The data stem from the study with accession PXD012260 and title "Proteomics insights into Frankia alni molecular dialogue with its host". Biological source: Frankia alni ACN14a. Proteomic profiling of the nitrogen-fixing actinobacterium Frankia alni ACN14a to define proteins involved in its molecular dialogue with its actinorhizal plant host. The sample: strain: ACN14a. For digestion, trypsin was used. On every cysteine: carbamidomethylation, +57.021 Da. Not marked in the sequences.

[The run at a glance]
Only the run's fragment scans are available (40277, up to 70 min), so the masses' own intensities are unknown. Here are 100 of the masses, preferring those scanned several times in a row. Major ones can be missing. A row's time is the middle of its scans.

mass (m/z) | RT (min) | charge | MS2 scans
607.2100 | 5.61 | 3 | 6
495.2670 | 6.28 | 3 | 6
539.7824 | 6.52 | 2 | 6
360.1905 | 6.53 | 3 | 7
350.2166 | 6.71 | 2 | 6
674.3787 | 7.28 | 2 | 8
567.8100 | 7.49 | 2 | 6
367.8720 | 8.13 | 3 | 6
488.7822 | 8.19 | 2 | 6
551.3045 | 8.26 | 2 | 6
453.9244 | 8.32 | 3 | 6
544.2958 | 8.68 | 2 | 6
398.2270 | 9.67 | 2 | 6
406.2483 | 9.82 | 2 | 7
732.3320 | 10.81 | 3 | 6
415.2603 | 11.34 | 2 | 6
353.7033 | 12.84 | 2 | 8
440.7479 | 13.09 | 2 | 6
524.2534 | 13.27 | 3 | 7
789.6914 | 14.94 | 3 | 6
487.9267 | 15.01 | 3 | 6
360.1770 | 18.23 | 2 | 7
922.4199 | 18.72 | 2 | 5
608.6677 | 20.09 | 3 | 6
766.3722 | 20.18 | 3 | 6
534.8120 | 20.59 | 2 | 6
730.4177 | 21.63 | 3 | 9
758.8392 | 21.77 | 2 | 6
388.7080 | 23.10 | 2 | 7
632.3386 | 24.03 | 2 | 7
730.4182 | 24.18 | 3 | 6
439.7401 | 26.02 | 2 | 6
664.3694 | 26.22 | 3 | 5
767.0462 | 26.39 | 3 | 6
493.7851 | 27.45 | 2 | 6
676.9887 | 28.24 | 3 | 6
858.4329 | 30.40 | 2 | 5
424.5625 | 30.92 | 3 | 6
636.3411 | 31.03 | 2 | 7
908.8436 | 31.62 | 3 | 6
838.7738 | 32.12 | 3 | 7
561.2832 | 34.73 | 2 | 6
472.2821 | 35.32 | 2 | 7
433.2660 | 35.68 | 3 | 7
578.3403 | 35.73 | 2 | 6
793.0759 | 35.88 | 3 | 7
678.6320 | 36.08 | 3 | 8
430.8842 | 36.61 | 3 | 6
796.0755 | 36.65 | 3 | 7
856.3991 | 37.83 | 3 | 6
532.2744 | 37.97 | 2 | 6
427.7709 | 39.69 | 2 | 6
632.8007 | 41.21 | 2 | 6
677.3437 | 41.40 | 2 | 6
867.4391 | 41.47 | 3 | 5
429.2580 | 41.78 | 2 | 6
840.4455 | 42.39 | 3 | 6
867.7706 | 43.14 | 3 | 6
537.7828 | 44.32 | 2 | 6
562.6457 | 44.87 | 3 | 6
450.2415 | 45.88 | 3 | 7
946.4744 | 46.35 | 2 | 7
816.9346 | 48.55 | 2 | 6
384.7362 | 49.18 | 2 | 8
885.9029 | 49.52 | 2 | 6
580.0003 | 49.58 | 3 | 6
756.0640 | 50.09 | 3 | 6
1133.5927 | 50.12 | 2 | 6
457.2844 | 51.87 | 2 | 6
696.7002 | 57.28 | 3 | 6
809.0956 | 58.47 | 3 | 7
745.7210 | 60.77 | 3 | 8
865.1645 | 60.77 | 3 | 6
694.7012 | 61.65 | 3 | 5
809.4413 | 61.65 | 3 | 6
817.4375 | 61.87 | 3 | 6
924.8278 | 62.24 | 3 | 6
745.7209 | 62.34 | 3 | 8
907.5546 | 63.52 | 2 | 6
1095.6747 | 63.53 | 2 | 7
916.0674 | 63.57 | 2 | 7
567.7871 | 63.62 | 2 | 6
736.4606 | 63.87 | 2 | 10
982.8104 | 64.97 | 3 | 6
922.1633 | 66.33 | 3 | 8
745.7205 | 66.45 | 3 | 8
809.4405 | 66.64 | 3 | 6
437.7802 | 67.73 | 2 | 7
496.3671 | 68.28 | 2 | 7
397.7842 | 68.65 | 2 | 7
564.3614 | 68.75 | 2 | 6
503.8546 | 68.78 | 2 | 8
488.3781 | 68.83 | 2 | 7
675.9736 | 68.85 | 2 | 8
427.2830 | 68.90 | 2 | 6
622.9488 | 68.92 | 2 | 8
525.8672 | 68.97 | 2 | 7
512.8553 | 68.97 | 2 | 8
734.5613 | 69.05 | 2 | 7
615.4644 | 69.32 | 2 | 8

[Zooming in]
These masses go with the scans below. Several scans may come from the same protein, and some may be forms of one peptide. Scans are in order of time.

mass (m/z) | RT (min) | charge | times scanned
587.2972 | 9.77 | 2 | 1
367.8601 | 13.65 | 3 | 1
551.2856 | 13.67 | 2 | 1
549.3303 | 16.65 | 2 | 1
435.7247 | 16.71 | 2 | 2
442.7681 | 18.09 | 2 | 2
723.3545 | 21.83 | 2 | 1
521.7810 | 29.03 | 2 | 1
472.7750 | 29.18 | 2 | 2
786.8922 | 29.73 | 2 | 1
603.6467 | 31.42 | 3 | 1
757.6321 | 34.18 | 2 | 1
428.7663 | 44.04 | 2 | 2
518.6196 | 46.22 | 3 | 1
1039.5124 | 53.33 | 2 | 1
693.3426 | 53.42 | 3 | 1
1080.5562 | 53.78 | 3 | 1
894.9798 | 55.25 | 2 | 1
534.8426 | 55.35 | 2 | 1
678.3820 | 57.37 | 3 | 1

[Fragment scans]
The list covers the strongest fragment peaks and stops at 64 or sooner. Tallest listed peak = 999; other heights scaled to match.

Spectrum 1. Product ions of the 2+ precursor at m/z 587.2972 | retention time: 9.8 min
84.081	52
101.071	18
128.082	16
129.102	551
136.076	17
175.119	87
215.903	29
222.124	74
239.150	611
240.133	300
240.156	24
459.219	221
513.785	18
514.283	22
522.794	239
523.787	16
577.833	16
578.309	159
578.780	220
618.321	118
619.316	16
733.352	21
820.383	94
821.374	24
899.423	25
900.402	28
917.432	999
Fragment annotation: 84.081 immonium K-NH3; 101.071 a1; 175.119 y1; 239.150 b2-H2O; 240.133 b2-NH3; 459.219 y8^2+; 578.780 p-NH3^2+; 618.321 y5; 733.352 y6; 820.383 y7; 899.423 y8-H2O; 900.402 y8-NH3; 917.432 y8
Top candidate: QKPSDNELSR - 99%

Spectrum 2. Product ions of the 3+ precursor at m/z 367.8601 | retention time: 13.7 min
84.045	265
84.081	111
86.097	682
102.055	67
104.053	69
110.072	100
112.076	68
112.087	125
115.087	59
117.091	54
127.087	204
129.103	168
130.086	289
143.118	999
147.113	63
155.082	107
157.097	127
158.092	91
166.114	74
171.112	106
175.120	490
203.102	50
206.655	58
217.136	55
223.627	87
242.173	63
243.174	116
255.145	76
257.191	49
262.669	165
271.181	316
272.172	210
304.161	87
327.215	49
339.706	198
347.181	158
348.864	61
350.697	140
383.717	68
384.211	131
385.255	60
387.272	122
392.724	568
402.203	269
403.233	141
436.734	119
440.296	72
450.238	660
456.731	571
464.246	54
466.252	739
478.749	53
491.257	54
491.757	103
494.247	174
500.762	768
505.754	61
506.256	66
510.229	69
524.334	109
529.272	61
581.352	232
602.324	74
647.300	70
Fragment annotation: 84.045 immonium Q-NH3; 86.097 immonium L/I; 112.087 immonium R-NH3; 158.092 y1-NH3; 175.120 y1; 203.102 b2; 255.145 y2-NH3; 262.669 y4-NH3^2+; 271.181 y4^2+; 272.172 y2; 383.717 y6-H2O^2+; 384.211 y6-NH3^2+; 385.255 y3; 392.724 y6^2+; 450.238 y7^2+; 491.757 y8-H2O^2+; 500.762 y8^2+; 524.334 y4-NH3
Top candidate: TTDQDRLPR - 99%

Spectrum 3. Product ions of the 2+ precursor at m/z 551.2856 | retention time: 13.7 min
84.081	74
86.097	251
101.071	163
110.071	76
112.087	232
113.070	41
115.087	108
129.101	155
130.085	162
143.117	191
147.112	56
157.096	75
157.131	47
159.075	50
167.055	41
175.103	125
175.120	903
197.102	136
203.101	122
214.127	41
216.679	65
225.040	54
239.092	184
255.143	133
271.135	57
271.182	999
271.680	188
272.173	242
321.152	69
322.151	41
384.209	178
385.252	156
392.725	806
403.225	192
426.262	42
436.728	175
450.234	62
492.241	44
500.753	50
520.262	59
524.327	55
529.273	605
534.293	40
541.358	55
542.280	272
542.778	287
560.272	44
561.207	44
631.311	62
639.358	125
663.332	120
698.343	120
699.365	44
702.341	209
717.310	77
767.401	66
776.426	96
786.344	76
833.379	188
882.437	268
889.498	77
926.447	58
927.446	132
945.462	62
The same neutral mass as scan 2, in a different charge state and at about the same time. Recurring here: that scan's b2, y1, y2, y3, y4^2+, y6^2+, y7^2+ and y8^2+.
Fragment annotation: 86.097 immonium L/I; 101.071 immonium Q; 112.087 immonium R-NH3; 175.120 y1; 203.101 b2; 255.143 y2-NH3; 271.182 y4^2+; 272.173 y2; 384.209 y6-NH3^2+; 385.252 y3; 392.725 y6^2+; 450.234 y7^2+; 492.241 y8-NH3^2+; 500.753 y8^2+; 524.327 y4-NH3; 541.358 y4; 542.280 p-H2O^2+; 542.778 p-NH3^2+; 561.207 b5; 639.358 y5-NH3; 717.310 b6; 767.401 y6-NH3; 882.437 y7-NH3; 927.446 b8
Top candidate: TTDQDRLPR - 99%

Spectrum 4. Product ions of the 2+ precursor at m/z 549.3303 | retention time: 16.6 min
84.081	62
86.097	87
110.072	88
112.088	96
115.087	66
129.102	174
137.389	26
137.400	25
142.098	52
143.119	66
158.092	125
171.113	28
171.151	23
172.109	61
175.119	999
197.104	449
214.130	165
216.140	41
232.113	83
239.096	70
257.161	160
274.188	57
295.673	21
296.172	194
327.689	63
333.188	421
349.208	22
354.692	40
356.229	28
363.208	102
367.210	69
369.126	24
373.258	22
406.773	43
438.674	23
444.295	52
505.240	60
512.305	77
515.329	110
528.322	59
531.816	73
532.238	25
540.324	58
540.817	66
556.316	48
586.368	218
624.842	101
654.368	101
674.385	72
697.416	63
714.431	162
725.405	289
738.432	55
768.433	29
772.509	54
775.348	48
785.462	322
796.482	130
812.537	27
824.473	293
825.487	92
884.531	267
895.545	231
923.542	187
Fragment annotation: 112.088 immonium R-NH3; 143.119 int. VA-CO; 158.092 y1-NH3; 171.113 int. VA; 175.119 y1; 197.104 b2-NH3; 214.130 b2; 257.161 y2-NH3; 274.188 y2; 296.172 b3-NH3; 327.689 b7^2+; 354.692 b8-NH3^2+; 356.229 y3-NH3; 363.208 b8^2+; 367.210 b4-NH3; 373.258 y3; 444.295 y4; 512.305 y10-NH3^2+; 515.329 y5; 540.324 p-H2O^2+; 540.817 p-NH3^2+; 586.368 y6; 654.368 b7; 697.416 a8; 714.431 y7; 725.405 b8; 768.433 y8-NH3; 785.462 y8; 796.482 a9; 824.473 b9; 884.531 y9; 895.545 a10; 923.542 b10
Top candidate: GRVAQAAAVVR - 99%

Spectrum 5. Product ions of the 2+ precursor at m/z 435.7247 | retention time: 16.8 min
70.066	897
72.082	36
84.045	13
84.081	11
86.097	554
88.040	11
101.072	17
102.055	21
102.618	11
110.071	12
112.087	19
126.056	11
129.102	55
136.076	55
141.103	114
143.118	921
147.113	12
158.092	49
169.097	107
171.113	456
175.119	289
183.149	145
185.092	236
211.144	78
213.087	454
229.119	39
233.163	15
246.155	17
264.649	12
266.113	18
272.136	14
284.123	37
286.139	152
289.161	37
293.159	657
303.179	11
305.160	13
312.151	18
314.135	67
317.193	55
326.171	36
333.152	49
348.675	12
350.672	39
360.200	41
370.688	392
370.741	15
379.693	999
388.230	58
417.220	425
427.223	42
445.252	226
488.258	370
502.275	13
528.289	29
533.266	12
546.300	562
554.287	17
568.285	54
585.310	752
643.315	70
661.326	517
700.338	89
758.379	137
Fragment annotation: 70.066 immonium P; 86.097 immonium L/I; 88.040 immonium D; 112.087 immonium R-NH3; 141.103 int. PA-CO; 143.118 a2; 158.092 y1-NH3; 169.097 int. PA; 171.113 b2; 175.119 y1; 185.092 int. DP-CO; 213.087 int. DP; 229.119 int. LD; 272.136 y2-NH3; 284.123 int. DPA; 286.139 b3; 289.161 y2; 293.159 y6^2+; 326.171 int. LDP; 350.672 y7^2+; 360.200 y3; 417.220 y4; 488.258 y5; 568.285 y6-NH3; 585.310 y6; 700.338 y7
Top candidate: GLDPAGANR - 99%

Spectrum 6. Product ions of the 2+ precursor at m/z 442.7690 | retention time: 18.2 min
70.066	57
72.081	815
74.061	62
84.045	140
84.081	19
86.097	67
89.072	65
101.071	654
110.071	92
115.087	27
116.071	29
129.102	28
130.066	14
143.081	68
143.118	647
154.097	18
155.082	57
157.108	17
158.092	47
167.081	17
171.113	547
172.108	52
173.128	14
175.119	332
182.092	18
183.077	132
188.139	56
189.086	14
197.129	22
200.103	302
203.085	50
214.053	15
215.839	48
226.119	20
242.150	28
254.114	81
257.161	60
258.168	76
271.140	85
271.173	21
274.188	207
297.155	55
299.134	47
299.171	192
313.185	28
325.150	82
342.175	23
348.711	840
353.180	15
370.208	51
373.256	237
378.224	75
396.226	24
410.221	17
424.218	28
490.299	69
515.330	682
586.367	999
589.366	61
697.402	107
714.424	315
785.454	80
Compared with scan 4, this peptide measures about 213.12 Da lighter. The peaks in common include that scan's y1, y2, y3, y5, y6 and y7.
Fragment annotation: 72.081 immonium V; 84.045 immonium Q-NH3; 101.071 immonium Q; 115.087 int. AA-CO; 143.081 int. AA; 143.118 a2; 157.108 y1-H2O; 158.092 y1-NH3; 171.113 b2; 172.108 int. AQ-CO; 175.119 y1; 200.103 int. AQ; 242.150 int. AAV; 257.161 y2-NH3; 258.168 y5^2+; 271.140 int. AQA; 271.173 a3; 274.188 y2; 299.171 b3; 313.185 int. AAAV; 342.175 int. AQAA; 353.180 b4-NH3; 370.208 b4; 373.256 y3; 424.218 b5-NH3; 515.330 y5; 586.367 y6; 697.402 y7-NH3; 714.424 y7
Top candidate: VAQAAAVVR - 99%

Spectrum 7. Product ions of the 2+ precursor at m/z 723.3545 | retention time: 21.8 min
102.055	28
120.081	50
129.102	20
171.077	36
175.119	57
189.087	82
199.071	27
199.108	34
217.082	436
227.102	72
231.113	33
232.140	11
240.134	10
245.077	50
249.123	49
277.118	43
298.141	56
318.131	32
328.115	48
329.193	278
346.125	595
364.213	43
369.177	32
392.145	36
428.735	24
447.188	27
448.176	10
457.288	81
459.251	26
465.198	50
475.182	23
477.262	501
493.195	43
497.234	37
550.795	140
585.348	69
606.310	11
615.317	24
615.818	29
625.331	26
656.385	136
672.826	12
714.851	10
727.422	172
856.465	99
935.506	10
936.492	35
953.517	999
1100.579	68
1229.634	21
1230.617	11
Fragment annotation: 102.055 immonium E; 120.081 immonium F; 175.119 y1; 189.087 a2; 199.071 b2-H2O; 199.108 int. PE-CO; 217.082 b2; 227.102 int. PE; 232.140 y2; 245.077 int. DE; 249.123 int. EF-CO; 277.118 int. EF; 298.141 int. PEA; 318.131 a3; 328.115 b3-H2O; 329.193 y3; 346.125 b3; 364.213 y7^2+; 369.177 int. PEAA; 392.145 int. DEF; 428.735 y8^2+; 457.288 y4; 465.198 a4; 475.182 b4-H2O; 477.262 y9^2+; 493.195 b4; 497.234 int. PEAAQ; 550.795 y10^2+; 585.348 y5; 606.310 y11-H2O^2+; 615.317 y11^2+; 615.818 y11^2+ 13C; 625.331 int. PEAAQK; 656.385 y6; 672.826 y12^2+; 727.422 y7; 856.465 y8; 935.506 y9-H2O; 936.492 y9-NH3; 953.517 y9; 1100.579 y10; 1229.634 y11
Top candidate: TDEFPEAAQKPGR - 99%

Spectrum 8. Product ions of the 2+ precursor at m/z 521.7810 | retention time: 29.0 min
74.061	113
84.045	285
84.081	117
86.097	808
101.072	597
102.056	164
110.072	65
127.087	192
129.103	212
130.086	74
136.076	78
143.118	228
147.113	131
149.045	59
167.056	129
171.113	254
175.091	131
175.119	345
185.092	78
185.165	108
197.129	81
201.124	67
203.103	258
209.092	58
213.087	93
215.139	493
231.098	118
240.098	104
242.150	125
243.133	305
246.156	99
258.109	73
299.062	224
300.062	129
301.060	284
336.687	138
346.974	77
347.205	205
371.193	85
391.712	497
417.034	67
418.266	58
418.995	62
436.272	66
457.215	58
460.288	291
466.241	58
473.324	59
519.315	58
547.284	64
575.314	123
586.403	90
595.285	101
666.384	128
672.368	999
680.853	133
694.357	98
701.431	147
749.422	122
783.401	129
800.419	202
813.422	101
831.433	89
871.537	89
Fragment annotation: 74.061 immonium T; 84.045 immonium E-H2O; 86.097 immonium L/I; 101.072 immonium Q; 102.056 immonium E; 175.119 y1; 185.092 int. PD-CO; 213.087 int. PD; 215.139 a2; 240.098 int. EQ-H2O; 243.133 b2; 246.156 y2; 258.109 int. EQ; 336.687 y6^2+; 347.205 y3; 371.193 b3; 391.712 y7-H2O^2+; 460.288 y4; 575.314 y5; 672.368 y6; 783.401 y7-NH3; 800.419 y7
Top candidate: LEQPDLTAR - 99%
Looks chimeric with: TEM(+15.99)FTTGIK, charge 2, m/z 522.26; its peaks: 147.113 y1; 231.098 b2; 418.266 y4; 519.315 y5; 666.384 y6; 813.422 y7

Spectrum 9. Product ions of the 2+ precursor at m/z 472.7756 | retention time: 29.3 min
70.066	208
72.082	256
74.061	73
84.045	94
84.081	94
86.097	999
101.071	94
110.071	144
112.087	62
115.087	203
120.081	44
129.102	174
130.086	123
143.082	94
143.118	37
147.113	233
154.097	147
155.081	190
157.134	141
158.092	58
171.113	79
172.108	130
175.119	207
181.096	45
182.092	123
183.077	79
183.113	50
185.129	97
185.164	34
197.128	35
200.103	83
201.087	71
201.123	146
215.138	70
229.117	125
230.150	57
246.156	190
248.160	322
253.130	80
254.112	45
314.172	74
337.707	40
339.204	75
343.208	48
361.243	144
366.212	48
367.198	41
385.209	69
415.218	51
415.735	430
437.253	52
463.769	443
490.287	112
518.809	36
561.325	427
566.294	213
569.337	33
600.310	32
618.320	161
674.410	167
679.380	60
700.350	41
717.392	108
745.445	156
Fragment annotation: 74.061 immonium T; 84.045 immonium E-H2O; 84.081 immonium K-NH3; 86.097 immonium L/I; 101.071 a1; 115.087 int. AA-CO; 129.102 y1-H2O; 130.086 y1-NH3; 143.082 int. AA; 147.113 y1; 157.134 int. AL-CO; 172.108 a2; 182.092 b2-H2O; 183.077 b2-NH3; 185.129 int. AL; 197.128 int. IT-H2O; 200.103 b2; 201.087 int. AE; 215.138 int. IT; 230.150 y2-H2O; 248.160 y2; 253.130 b3-H2O; 254.112 b3-NH3; 314.172 int. LAE; 337.707 y6^2+; 361.243 y3; 366.212 b4-H2O; 367.198 b4-NH3; 385.209 int. ALAE; 415.218 int. AEIT; 437.253 b5-H2O; 463.769 p-H2O^2+; 490.287 y4; 561.325 y5; 566.294 b6-H2O; 674.410 y6; 679.380 b7-H2O; 745.445 y7
Top candidate: QAALAEITK - 99%

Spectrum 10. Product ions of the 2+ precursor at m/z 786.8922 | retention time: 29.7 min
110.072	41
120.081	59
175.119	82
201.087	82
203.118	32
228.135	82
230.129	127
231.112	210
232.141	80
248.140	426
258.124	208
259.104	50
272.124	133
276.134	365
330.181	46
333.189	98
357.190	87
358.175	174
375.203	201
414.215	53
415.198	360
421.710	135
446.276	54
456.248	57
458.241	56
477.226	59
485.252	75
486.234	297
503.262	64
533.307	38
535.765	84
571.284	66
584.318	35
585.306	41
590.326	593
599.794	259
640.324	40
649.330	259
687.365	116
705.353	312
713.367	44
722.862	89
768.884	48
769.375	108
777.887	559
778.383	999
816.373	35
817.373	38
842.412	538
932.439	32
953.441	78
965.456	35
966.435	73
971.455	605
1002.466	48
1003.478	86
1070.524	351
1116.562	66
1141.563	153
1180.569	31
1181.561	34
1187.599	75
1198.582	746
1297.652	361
Fragment annotation: 110.072 immonium H; 120.081 immonium F; 175.119 y1; 228.135 int. VGA; 232.141 y2; 248.140 a2; 258.124 b2-H2O; 276.134 b2; 333.189 y3; 357.190 b3-H2O; 358.175 b3-NH3; 375.203 b3; 414.215 b4-H2O; 415.198 b4-NH3; 421.710 y8^2+; 446.276 y4; 477.226 y9-H2O^2+; 485.252 b5-H2O; 486.234 y9^2+; 503.262 b5; 533.307 y5; 535.765 y10^2+; 571.284 y11^2+; 584.318 b6-H2O; 585.306 b6-NH3; 590.326 y6; 599.794 y12^2+; 640.324 y13-H2O^2+; 649.330 y13^2+; 705.353 y7; 713.367 b7-H2O; 722.862 y14^2+; 777.887 p-H2O^2+; 778.383 p-NH3^2+; 842.412 y8; 953.441 y9-H2O; 965.456 b9-H2O; 966.435 b9-NH3; 971.455 y9; 1070.524 y10; 1141.563 y11; 1180.569 y12-H2O; 1181.561 y12-NH3; 1198.582 y12; 1297.652 y13
Top candidate: QFVGAVEHDGSITGR - 99%

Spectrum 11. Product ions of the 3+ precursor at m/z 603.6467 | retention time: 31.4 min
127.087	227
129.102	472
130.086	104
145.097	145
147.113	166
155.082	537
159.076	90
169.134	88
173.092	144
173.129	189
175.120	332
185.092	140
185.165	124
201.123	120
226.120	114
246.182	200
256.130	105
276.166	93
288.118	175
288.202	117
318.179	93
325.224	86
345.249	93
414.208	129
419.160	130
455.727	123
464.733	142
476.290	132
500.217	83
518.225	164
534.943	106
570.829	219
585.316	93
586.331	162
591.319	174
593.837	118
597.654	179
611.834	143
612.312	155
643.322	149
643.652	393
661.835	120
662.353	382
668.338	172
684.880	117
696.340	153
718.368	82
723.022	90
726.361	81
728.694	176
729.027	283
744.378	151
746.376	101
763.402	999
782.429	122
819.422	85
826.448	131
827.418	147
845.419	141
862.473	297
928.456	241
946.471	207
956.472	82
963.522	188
Fragment annotation: none made
Top candidate: unassigned

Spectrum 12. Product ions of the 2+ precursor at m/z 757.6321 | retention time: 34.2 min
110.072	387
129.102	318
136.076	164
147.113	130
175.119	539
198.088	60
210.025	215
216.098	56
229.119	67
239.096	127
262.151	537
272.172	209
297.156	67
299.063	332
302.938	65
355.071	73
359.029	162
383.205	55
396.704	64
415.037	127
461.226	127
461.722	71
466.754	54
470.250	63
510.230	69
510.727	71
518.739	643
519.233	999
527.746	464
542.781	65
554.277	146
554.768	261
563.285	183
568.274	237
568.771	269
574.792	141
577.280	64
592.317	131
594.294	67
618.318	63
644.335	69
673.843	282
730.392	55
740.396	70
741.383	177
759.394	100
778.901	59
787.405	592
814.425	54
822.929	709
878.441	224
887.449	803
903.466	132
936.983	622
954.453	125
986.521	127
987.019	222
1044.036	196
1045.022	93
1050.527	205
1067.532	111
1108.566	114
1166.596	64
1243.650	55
Fragment annotation: none made
Top candidate: no confident match

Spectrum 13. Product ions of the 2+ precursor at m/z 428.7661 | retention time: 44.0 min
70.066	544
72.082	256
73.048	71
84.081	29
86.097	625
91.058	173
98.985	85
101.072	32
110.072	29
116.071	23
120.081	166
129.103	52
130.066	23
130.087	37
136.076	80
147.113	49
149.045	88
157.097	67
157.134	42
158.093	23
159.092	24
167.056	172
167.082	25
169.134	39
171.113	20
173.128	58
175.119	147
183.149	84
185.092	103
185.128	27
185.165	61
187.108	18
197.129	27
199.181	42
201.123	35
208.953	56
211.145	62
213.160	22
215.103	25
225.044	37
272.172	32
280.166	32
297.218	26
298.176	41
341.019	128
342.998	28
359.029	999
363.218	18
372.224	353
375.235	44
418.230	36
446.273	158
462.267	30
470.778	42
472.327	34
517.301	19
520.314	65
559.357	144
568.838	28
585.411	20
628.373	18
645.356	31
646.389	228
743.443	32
Fragment annotation: 70.066 immonium P; 86.097 immonium L/I; 157.097 int. PS-CO; 157.134 int. LA-CO; 158.093 y1-NH3; 167.082 int. PS-H2O; 173.128 int. SL-CO; 175.119 y1; 183.149 a2; 185.092 int. PS; 185.128 int. LA; 201.123 int. SL; 211.145 b2; 280.166 b3-H2O; 298.176 b3; 363.218 y7-H2O^2+; 372.224 y7^2+; 375.235 y3; 446.273 y4; 559.357 y5; 628.373 y6-H2O; 646.389 y6; 743.443 y7
Top candidate: LPSLASLR - 99%

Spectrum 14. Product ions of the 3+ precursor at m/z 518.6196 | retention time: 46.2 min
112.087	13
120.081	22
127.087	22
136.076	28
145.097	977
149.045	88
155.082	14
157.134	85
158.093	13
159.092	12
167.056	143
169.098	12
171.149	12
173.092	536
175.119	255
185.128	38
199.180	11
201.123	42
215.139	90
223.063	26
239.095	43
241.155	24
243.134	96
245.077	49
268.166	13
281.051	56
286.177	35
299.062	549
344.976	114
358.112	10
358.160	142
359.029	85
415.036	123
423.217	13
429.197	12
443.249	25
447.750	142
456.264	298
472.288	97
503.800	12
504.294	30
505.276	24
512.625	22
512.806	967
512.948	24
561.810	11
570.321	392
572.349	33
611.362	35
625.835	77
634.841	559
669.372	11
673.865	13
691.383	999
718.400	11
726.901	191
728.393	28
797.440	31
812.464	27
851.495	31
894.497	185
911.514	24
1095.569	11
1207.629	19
Fragment annotation: 112.087 immonium R-NH3; 145.097 a2; 155.082 b2-H2O; 157.134 int. AL-CO; 158.093 y1-NH3; 159.092 immonium W; 173.092 b2; 175.119 y1; 185.128 int. AL; 201.123 int. TV; 215.139 int. LE-CO; 243.134 int. LE; 245.077 int. ED; 268.166 b3-H2O; 286.177 b3; 358.160 int. LED; 429.197 int. ALED; 447.750 y7-NH3^2+; 456.264 y7^2+; 472.288 y4; 503.800 y8-H2O^2+; 504.294 y8-NH3^2+; 512.806 y8^2+; 512.948 p-NH3^3+; 561.810 y9-NH3^2+; 570.321 y9^2+; 611.362 y5-NH3; 625.835 y10-H2O^2+; 634.841 y10^2+; 691.383 y11^2+; 726.901 y12^2+; 797.440 y6-NH3; 894.497 y7-NH3; 911.514 y7
Top candidate: TALEDIPWRPTVR - 99%

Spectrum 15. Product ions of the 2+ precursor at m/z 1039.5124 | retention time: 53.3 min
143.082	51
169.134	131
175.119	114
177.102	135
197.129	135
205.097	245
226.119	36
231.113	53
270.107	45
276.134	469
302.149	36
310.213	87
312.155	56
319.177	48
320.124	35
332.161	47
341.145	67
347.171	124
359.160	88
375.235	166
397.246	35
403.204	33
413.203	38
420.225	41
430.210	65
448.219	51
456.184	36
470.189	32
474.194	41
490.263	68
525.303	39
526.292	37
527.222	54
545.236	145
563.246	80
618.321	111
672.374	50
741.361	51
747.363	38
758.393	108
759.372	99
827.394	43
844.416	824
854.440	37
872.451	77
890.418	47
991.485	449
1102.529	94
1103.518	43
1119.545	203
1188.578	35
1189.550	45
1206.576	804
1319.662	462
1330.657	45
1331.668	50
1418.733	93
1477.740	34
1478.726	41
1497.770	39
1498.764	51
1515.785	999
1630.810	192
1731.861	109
Fragment annotation: 143.082 int. AA; 169.134 int. PV-CO; 175.119 y1; 177.102 a2; 197.129 int. PV; 205.097 b2; 276.134 b3; 310.213 int. PVL; 312.155 int. DPV; 319.177 a4; 347.171 b4; 359.160 int. AATD; 375.235 y3; 397.246 int. PVLS; 413.203 int. TDPV; 420.225 a5; 430.210 b5-H2O; 448.219 b5; 470.189 int. PEQD; 490.263 y4; 525.303 int. PVLSQ; 545.236 b6-H2O; 563.246 b6; 618.321 y5; 672.374 int. PVLSQF; 741.361 b8-H2O; 747.363 y6; 758.393 y13^2+; 759.372 b8; 827.394 y7-NH3; 844.416 y7; 854.440 b9-H2O; 872.451 b9; 991.485 y8; 1119.545 y9; 1189.550 y10-NH3; 1206.576 y10; 1319.662 y11; 1331.668 b13; 1418.733 y12; 1497.770 y13-H2O; 1498.764 y13-NH3; 1515.785 y13; 1630.810 y14; 1731.861 y15
Top candidate: GFAATDPVLSQFPEQDTVR - 99%

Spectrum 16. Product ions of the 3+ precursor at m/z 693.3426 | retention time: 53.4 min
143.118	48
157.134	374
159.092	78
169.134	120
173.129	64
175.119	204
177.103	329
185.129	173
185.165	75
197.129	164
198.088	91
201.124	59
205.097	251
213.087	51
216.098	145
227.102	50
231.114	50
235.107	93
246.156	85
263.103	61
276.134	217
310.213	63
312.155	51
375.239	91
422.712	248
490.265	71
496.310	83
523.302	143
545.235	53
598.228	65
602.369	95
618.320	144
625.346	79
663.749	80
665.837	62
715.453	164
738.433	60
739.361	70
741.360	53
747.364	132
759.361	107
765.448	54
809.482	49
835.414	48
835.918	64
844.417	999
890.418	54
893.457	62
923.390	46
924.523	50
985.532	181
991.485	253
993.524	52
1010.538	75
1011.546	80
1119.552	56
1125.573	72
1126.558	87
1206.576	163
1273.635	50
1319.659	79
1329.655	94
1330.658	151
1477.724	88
The same neutral mass as scan 15, in a different charge state and at about the same time. Recurring here: scan 15's y4, y5, y6, y7, y8, y9, y10 and y11.
Fragment annotation: 169.134 int. PV-CO; 173.129 int. LS-CO; 175.119 y1; 177.103 a2; 197.129 int. PV; 198.088 int. SQ-H2O; 201.124 int. LS; 205.097 b2; 213.087 int. DP; 216.098 int. SQ; 227.102 int. PE; 276.134 b3; 310.213 int. PVL; 312.155 int. DPV; 375.239 y3; 422.712 y7^2+; 490.265 y4; 545.235 b6-H2O; 618.320 y5; 741.360 b8-H2O; 747.364 y6; 759.361 b8; 844.417 y7; 991.485 y8; 1119.552 y9; 1206.576 y10; 1319.659 y11
Top candidate: GFAATDPVLSQFPEQDTVR - 99%
Looks chimeric with: AIAGSAEFGFDSNALEHLAR, charge 3, m/z 692.68; its peaks: 185.129 b2; 246.156 y2; 625.346 y5; 1010.538 y9; 1125.573 y10; 1329.655 y12

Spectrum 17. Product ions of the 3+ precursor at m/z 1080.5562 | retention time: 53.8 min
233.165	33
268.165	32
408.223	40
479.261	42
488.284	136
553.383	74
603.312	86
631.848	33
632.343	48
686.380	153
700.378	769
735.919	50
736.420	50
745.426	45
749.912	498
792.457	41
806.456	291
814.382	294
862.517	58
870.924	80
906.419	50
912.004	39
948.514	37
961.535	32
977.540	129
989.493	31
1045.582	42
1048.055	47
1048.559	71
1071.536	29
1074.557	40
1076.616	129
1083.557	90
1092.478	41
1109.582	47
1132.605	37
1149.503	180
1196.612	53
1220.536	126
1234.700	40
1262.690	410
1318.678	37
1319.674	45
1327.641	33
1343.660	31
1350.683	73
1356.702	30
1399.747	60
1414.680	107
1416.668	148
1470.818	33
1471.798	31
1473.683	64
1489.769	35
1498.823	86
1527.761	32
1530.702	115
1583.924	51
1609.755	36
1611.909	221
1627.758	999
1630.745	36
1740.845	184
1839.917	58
Fragment annotation: 268.165 int. LPG; 408.223 int. PGGPV; 479.261 int. PGGPVA; 488.284 y4; 553.383 b5; 603.312 y5; 631.848 b11^2+; 700.378 b12^2+; 749.912 b13^2+; 806.456 b14^2+; 814.382 y17^2+; 862.517 b8; 870.924 y18^2+; 906.419 y8; 912.004 b17^2+; 977.540 b9; 1045.582 b20^2+; 1074.557 p-NH3^3+; 1076.616 b10; 1092.478 y10; 1149.503 y11; 1220.536 y12; 1234.700 a11; 1262.690 b11; 1318.678 b26^2+; 1399.747 b12; 1416.668 y14; 1470.818 a13; 1473.683 y15; 1498.823 b13; 1530.702 y16; 1609.755 y17-H2O; 1611.909 b14; 1627.758 y17; 1740.845 y18; 1839.917 y19
Top candidate: VLLARPPDDVWHVLPGGPVAGGESTDDALER with an M+1 precursor - 99%

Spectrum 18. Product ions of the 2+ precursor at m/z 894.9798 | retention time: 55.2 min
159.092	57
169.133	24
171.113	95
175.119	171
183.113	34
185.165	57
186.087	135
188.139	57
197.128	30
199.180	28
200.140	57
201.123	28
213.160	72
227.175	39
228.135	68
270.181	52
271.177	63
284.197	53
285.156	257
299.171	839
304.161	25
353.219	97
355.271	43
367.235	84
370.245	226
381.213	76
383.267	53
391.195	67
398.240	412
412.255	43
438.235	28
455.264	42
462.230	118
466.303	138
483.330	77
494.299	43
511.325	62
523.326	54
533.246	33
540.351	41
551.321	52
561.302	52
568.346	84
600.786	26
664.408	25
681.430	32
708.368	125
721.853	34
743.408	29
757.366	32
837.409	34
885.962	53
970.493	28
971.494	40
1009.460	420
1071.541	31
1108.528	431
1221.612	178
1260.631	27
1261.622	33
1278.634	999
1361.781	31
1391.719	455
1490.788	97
Fragment annotation: 171.113 b2; 175.119 y1; 185.165 int. VI-CO; 186.087 int. GQ; 200.140 int. QV-CO; 213.160 int. VI; 228.135 int. QV; 270.181 int. VIG; 271.177 a3; 284.197 int. IGL; 285.156 int. GQV; 299.171 b3; 304.161 y2; 370.245 a4; 381.213 b4-NH3; 383.267 int. VIGL; 391.195 y3; 398.240 b4; 462.230 y4; 483.330 a5; 494.299 b5-NH3; 511.325 b5; 540.351 a6; 551.321 b6-NH3; 561.302 y5; 568.346 b6; 664.408 b7-NH3; 681.430 b7; 708.368 y6; 837.409 y7; 1009.460 y9; 1108.528 y10; 1221.612 y11; 1260.631 y12-H2O; 1278.634 y12; 1391.719 y13; 1490.788 y14
Top candidate: IGQVIGLVDGEFVASER - 99%

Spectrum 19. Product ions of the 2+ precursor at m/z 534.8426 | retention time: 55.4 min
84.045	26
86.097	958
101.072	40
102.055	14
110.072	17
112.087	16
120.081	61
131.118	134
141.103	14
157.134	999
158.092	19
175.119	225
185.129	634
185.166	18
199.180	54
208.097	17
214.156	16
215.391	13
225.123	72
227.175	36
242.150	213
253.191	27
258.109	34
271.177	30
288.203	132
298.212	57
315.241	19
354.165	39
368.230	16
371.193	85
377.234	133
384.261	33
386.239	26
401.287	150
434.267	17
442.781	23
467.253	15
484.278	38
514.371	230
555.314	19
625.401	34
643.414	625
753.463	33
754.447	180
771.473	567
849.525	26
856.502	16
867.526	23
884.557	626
Fragment annotation: 84.045 immonium E-H2O; 86.097 immonium L/I; 101.072 immonium Q; 102.055 immonium E; 112.087 immonium R-NH3; 157.134 a2; 158.092 y1-NH3; 175.119 y1; 185.129 b2; 199.180 int. IL-CO; 214.156 int. LQ-CO; 227.175 int. IL; 242.150 int. LQ; 258.109 int. QE; 271.177 y2-NH3; 288.203 y2; 298.212 b3; 371.193 int. LQE; 377.234 y6-H2O^2+; 384.261 y3-NH3; 386.239 y6^2+; 401.287 y3; 434.267 y7-NH3^2+; 442.781 y7^2+; 484.278 int. ILQE; 514.371 y4; 555.314 b5; 625.401 y5-H2O; 643.414 y5; 753.463 y6-H2O; 754.447 y6-NH3; 771.473 y6; 867.526 y7-NH3; 884.557 y7
Top candidate: AILQEILLR - 99%

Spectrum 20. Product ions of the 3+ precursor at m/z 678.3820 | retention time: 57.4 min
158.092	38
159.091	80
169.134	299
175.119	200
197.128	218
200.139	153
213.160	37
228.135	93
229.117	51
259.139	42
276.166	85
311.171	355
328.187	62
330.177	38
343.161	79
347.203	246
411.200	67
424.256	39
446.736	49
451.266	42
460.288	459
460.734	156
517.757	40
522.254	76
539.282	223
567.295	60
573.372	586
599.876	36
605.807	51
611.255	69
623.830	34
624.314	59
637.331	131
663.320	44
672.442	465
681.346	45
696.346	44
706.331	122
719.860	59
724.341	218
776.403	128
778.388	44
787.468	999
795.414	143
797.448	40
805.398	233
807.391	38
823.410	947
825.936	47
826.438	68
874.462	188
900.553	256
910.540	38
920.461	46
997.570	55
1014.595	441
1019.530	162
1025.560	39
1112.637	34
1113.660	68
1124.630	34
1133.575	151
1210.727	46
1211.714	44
Fragment annotation: 158.092 y1-NH3; 159.091 immonium W; 169.134 int. VP-CO; 175.119 y1; 197.128 int. VP; 200.139 int. NI-CO; 213.160 int. LV; 228.135 int. NI; 229.117 int. ID; 259.139 y2-NH3; 276.166 y2; 311.171 int. PVN; 328.187 int. IDV; 330.177 y3-NH3; 343.161 int. NID; 347.203 y3; 424.256 int. PVNI; 451.266 int. HTLV; 460.288 y4; 460.734 b8^2+; 539.282 int. PVNID; 567.295 b10^2+; 573.372 y5; 611.255 b5; 623.830 b11^2+; 672.442 y6; 681.346 b12^2+; 696.346 a6; 706.331 b6-H2O; 724.341 b6; 787.468 y7; 795.414 a7; 805.398 b7-H2O; 823.410 b7; 900.553 y8; 920.461 b8; 997.570 y9-NH3; 1014.595 y9; 1019.530 b9; 1113.660 y10; 1133.575 b10
Top candidate: WGEHTLVPVNIDVLLATR - 90%

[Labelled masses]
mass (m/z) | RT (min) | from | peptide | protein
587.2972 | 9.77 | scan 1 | QKPSDNELSR | Uncharacterized protein (Q0RTQ1)
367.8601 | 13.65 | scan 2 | TTDQDRLPR | Uncharacterized protein (Q0RTQ1)
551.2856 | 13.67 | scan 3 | TTDQDRLPR | Uncharacterized protein (Q0RTQ1)
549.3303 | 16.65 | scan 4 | GRVAQAAAVVR | Tellurium resistance protein (Partial match) (Q0RE72)
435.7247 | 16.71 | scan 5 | GLDPAGANR | Tellurium resistance protein (Partial match) (Q0RE72)
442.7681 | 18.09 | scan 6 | VAQAAAVVR | Tellurium resistance protein (Partial match) (Q0RE72)
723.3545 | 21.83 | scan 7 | TDEFPEAAQKPGR | Uncharacterized protein (Q0RTQ1)
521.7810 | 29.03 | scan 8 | LEQPDLTAR | Uncharacterized protein (Q0RTQ1)
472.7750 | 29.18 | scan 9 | QAALAEITK | Tellurium resistance protein (Partial match) (Q0RE72)
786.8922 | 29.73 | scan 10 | QFVGAVEHDGSITGR | Tellurium resistance protein (Partial match) (Q0RE72)
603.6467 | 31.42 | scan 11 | not assigned | -
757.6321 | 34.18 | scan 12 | not assigned | -
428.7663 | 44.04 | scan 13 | LPSLASLR | Tellurium resistance protein (Partial match) (Q0RE72)
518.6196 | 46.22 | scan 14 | TALEDIPWRPTVR | Uncharacterized protein (Q0RTQ1)
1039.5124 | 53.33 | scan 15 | GFAATDPVLSQFPEQDTVR | Tellurium resistance protein (Partial match) (Q0RE72)
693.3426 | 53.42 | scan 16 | GFAATDPVLSQFPEQDTVR | Tellurium resistance protein (Partial match) (Q0RE72)
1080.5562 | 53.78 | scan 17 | VLLARPPDDVWHVLPGGPVAGGESTDDALER with an M+1 precursor | Tellurium resistance protein (Partial match) (Q0RE72)
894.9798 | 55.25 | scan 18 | IGQVIGLVDGEFVASER | Tellurium resistance protein (Partial match) (Q0RE72)
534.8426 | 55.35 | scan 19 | AILQEILLR | Uncharacterized protein (Q0RTQ1)
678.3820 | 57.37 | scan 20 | WGEHTLVPVNIDVLLATR | Tellurium resistance protein (Partial match) (Q0RE72)

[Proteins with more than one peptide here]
- Scans 1, 2, 3, 7, 8, 14 and 19: 6 peptides of Uncharacterized protein (FRAAL0371, Q0RTQ1). These scans cover residues 59-67, 205-213, 268-280, 344-356, 383-392 and 597-605 of its 622 residues.
- Scans 4, 5, 6, 9, 10, 13, 15, 16, 17, 18 and 20: 10 peptides of Tellurium resistance protein (Partial match) (FRAAL5606, Q0RE72). These scans cover residues 8-38, 52-66, 94-111, 134-142, 144-151, 194-212, 230-238 and 241-268 of its 287 residues.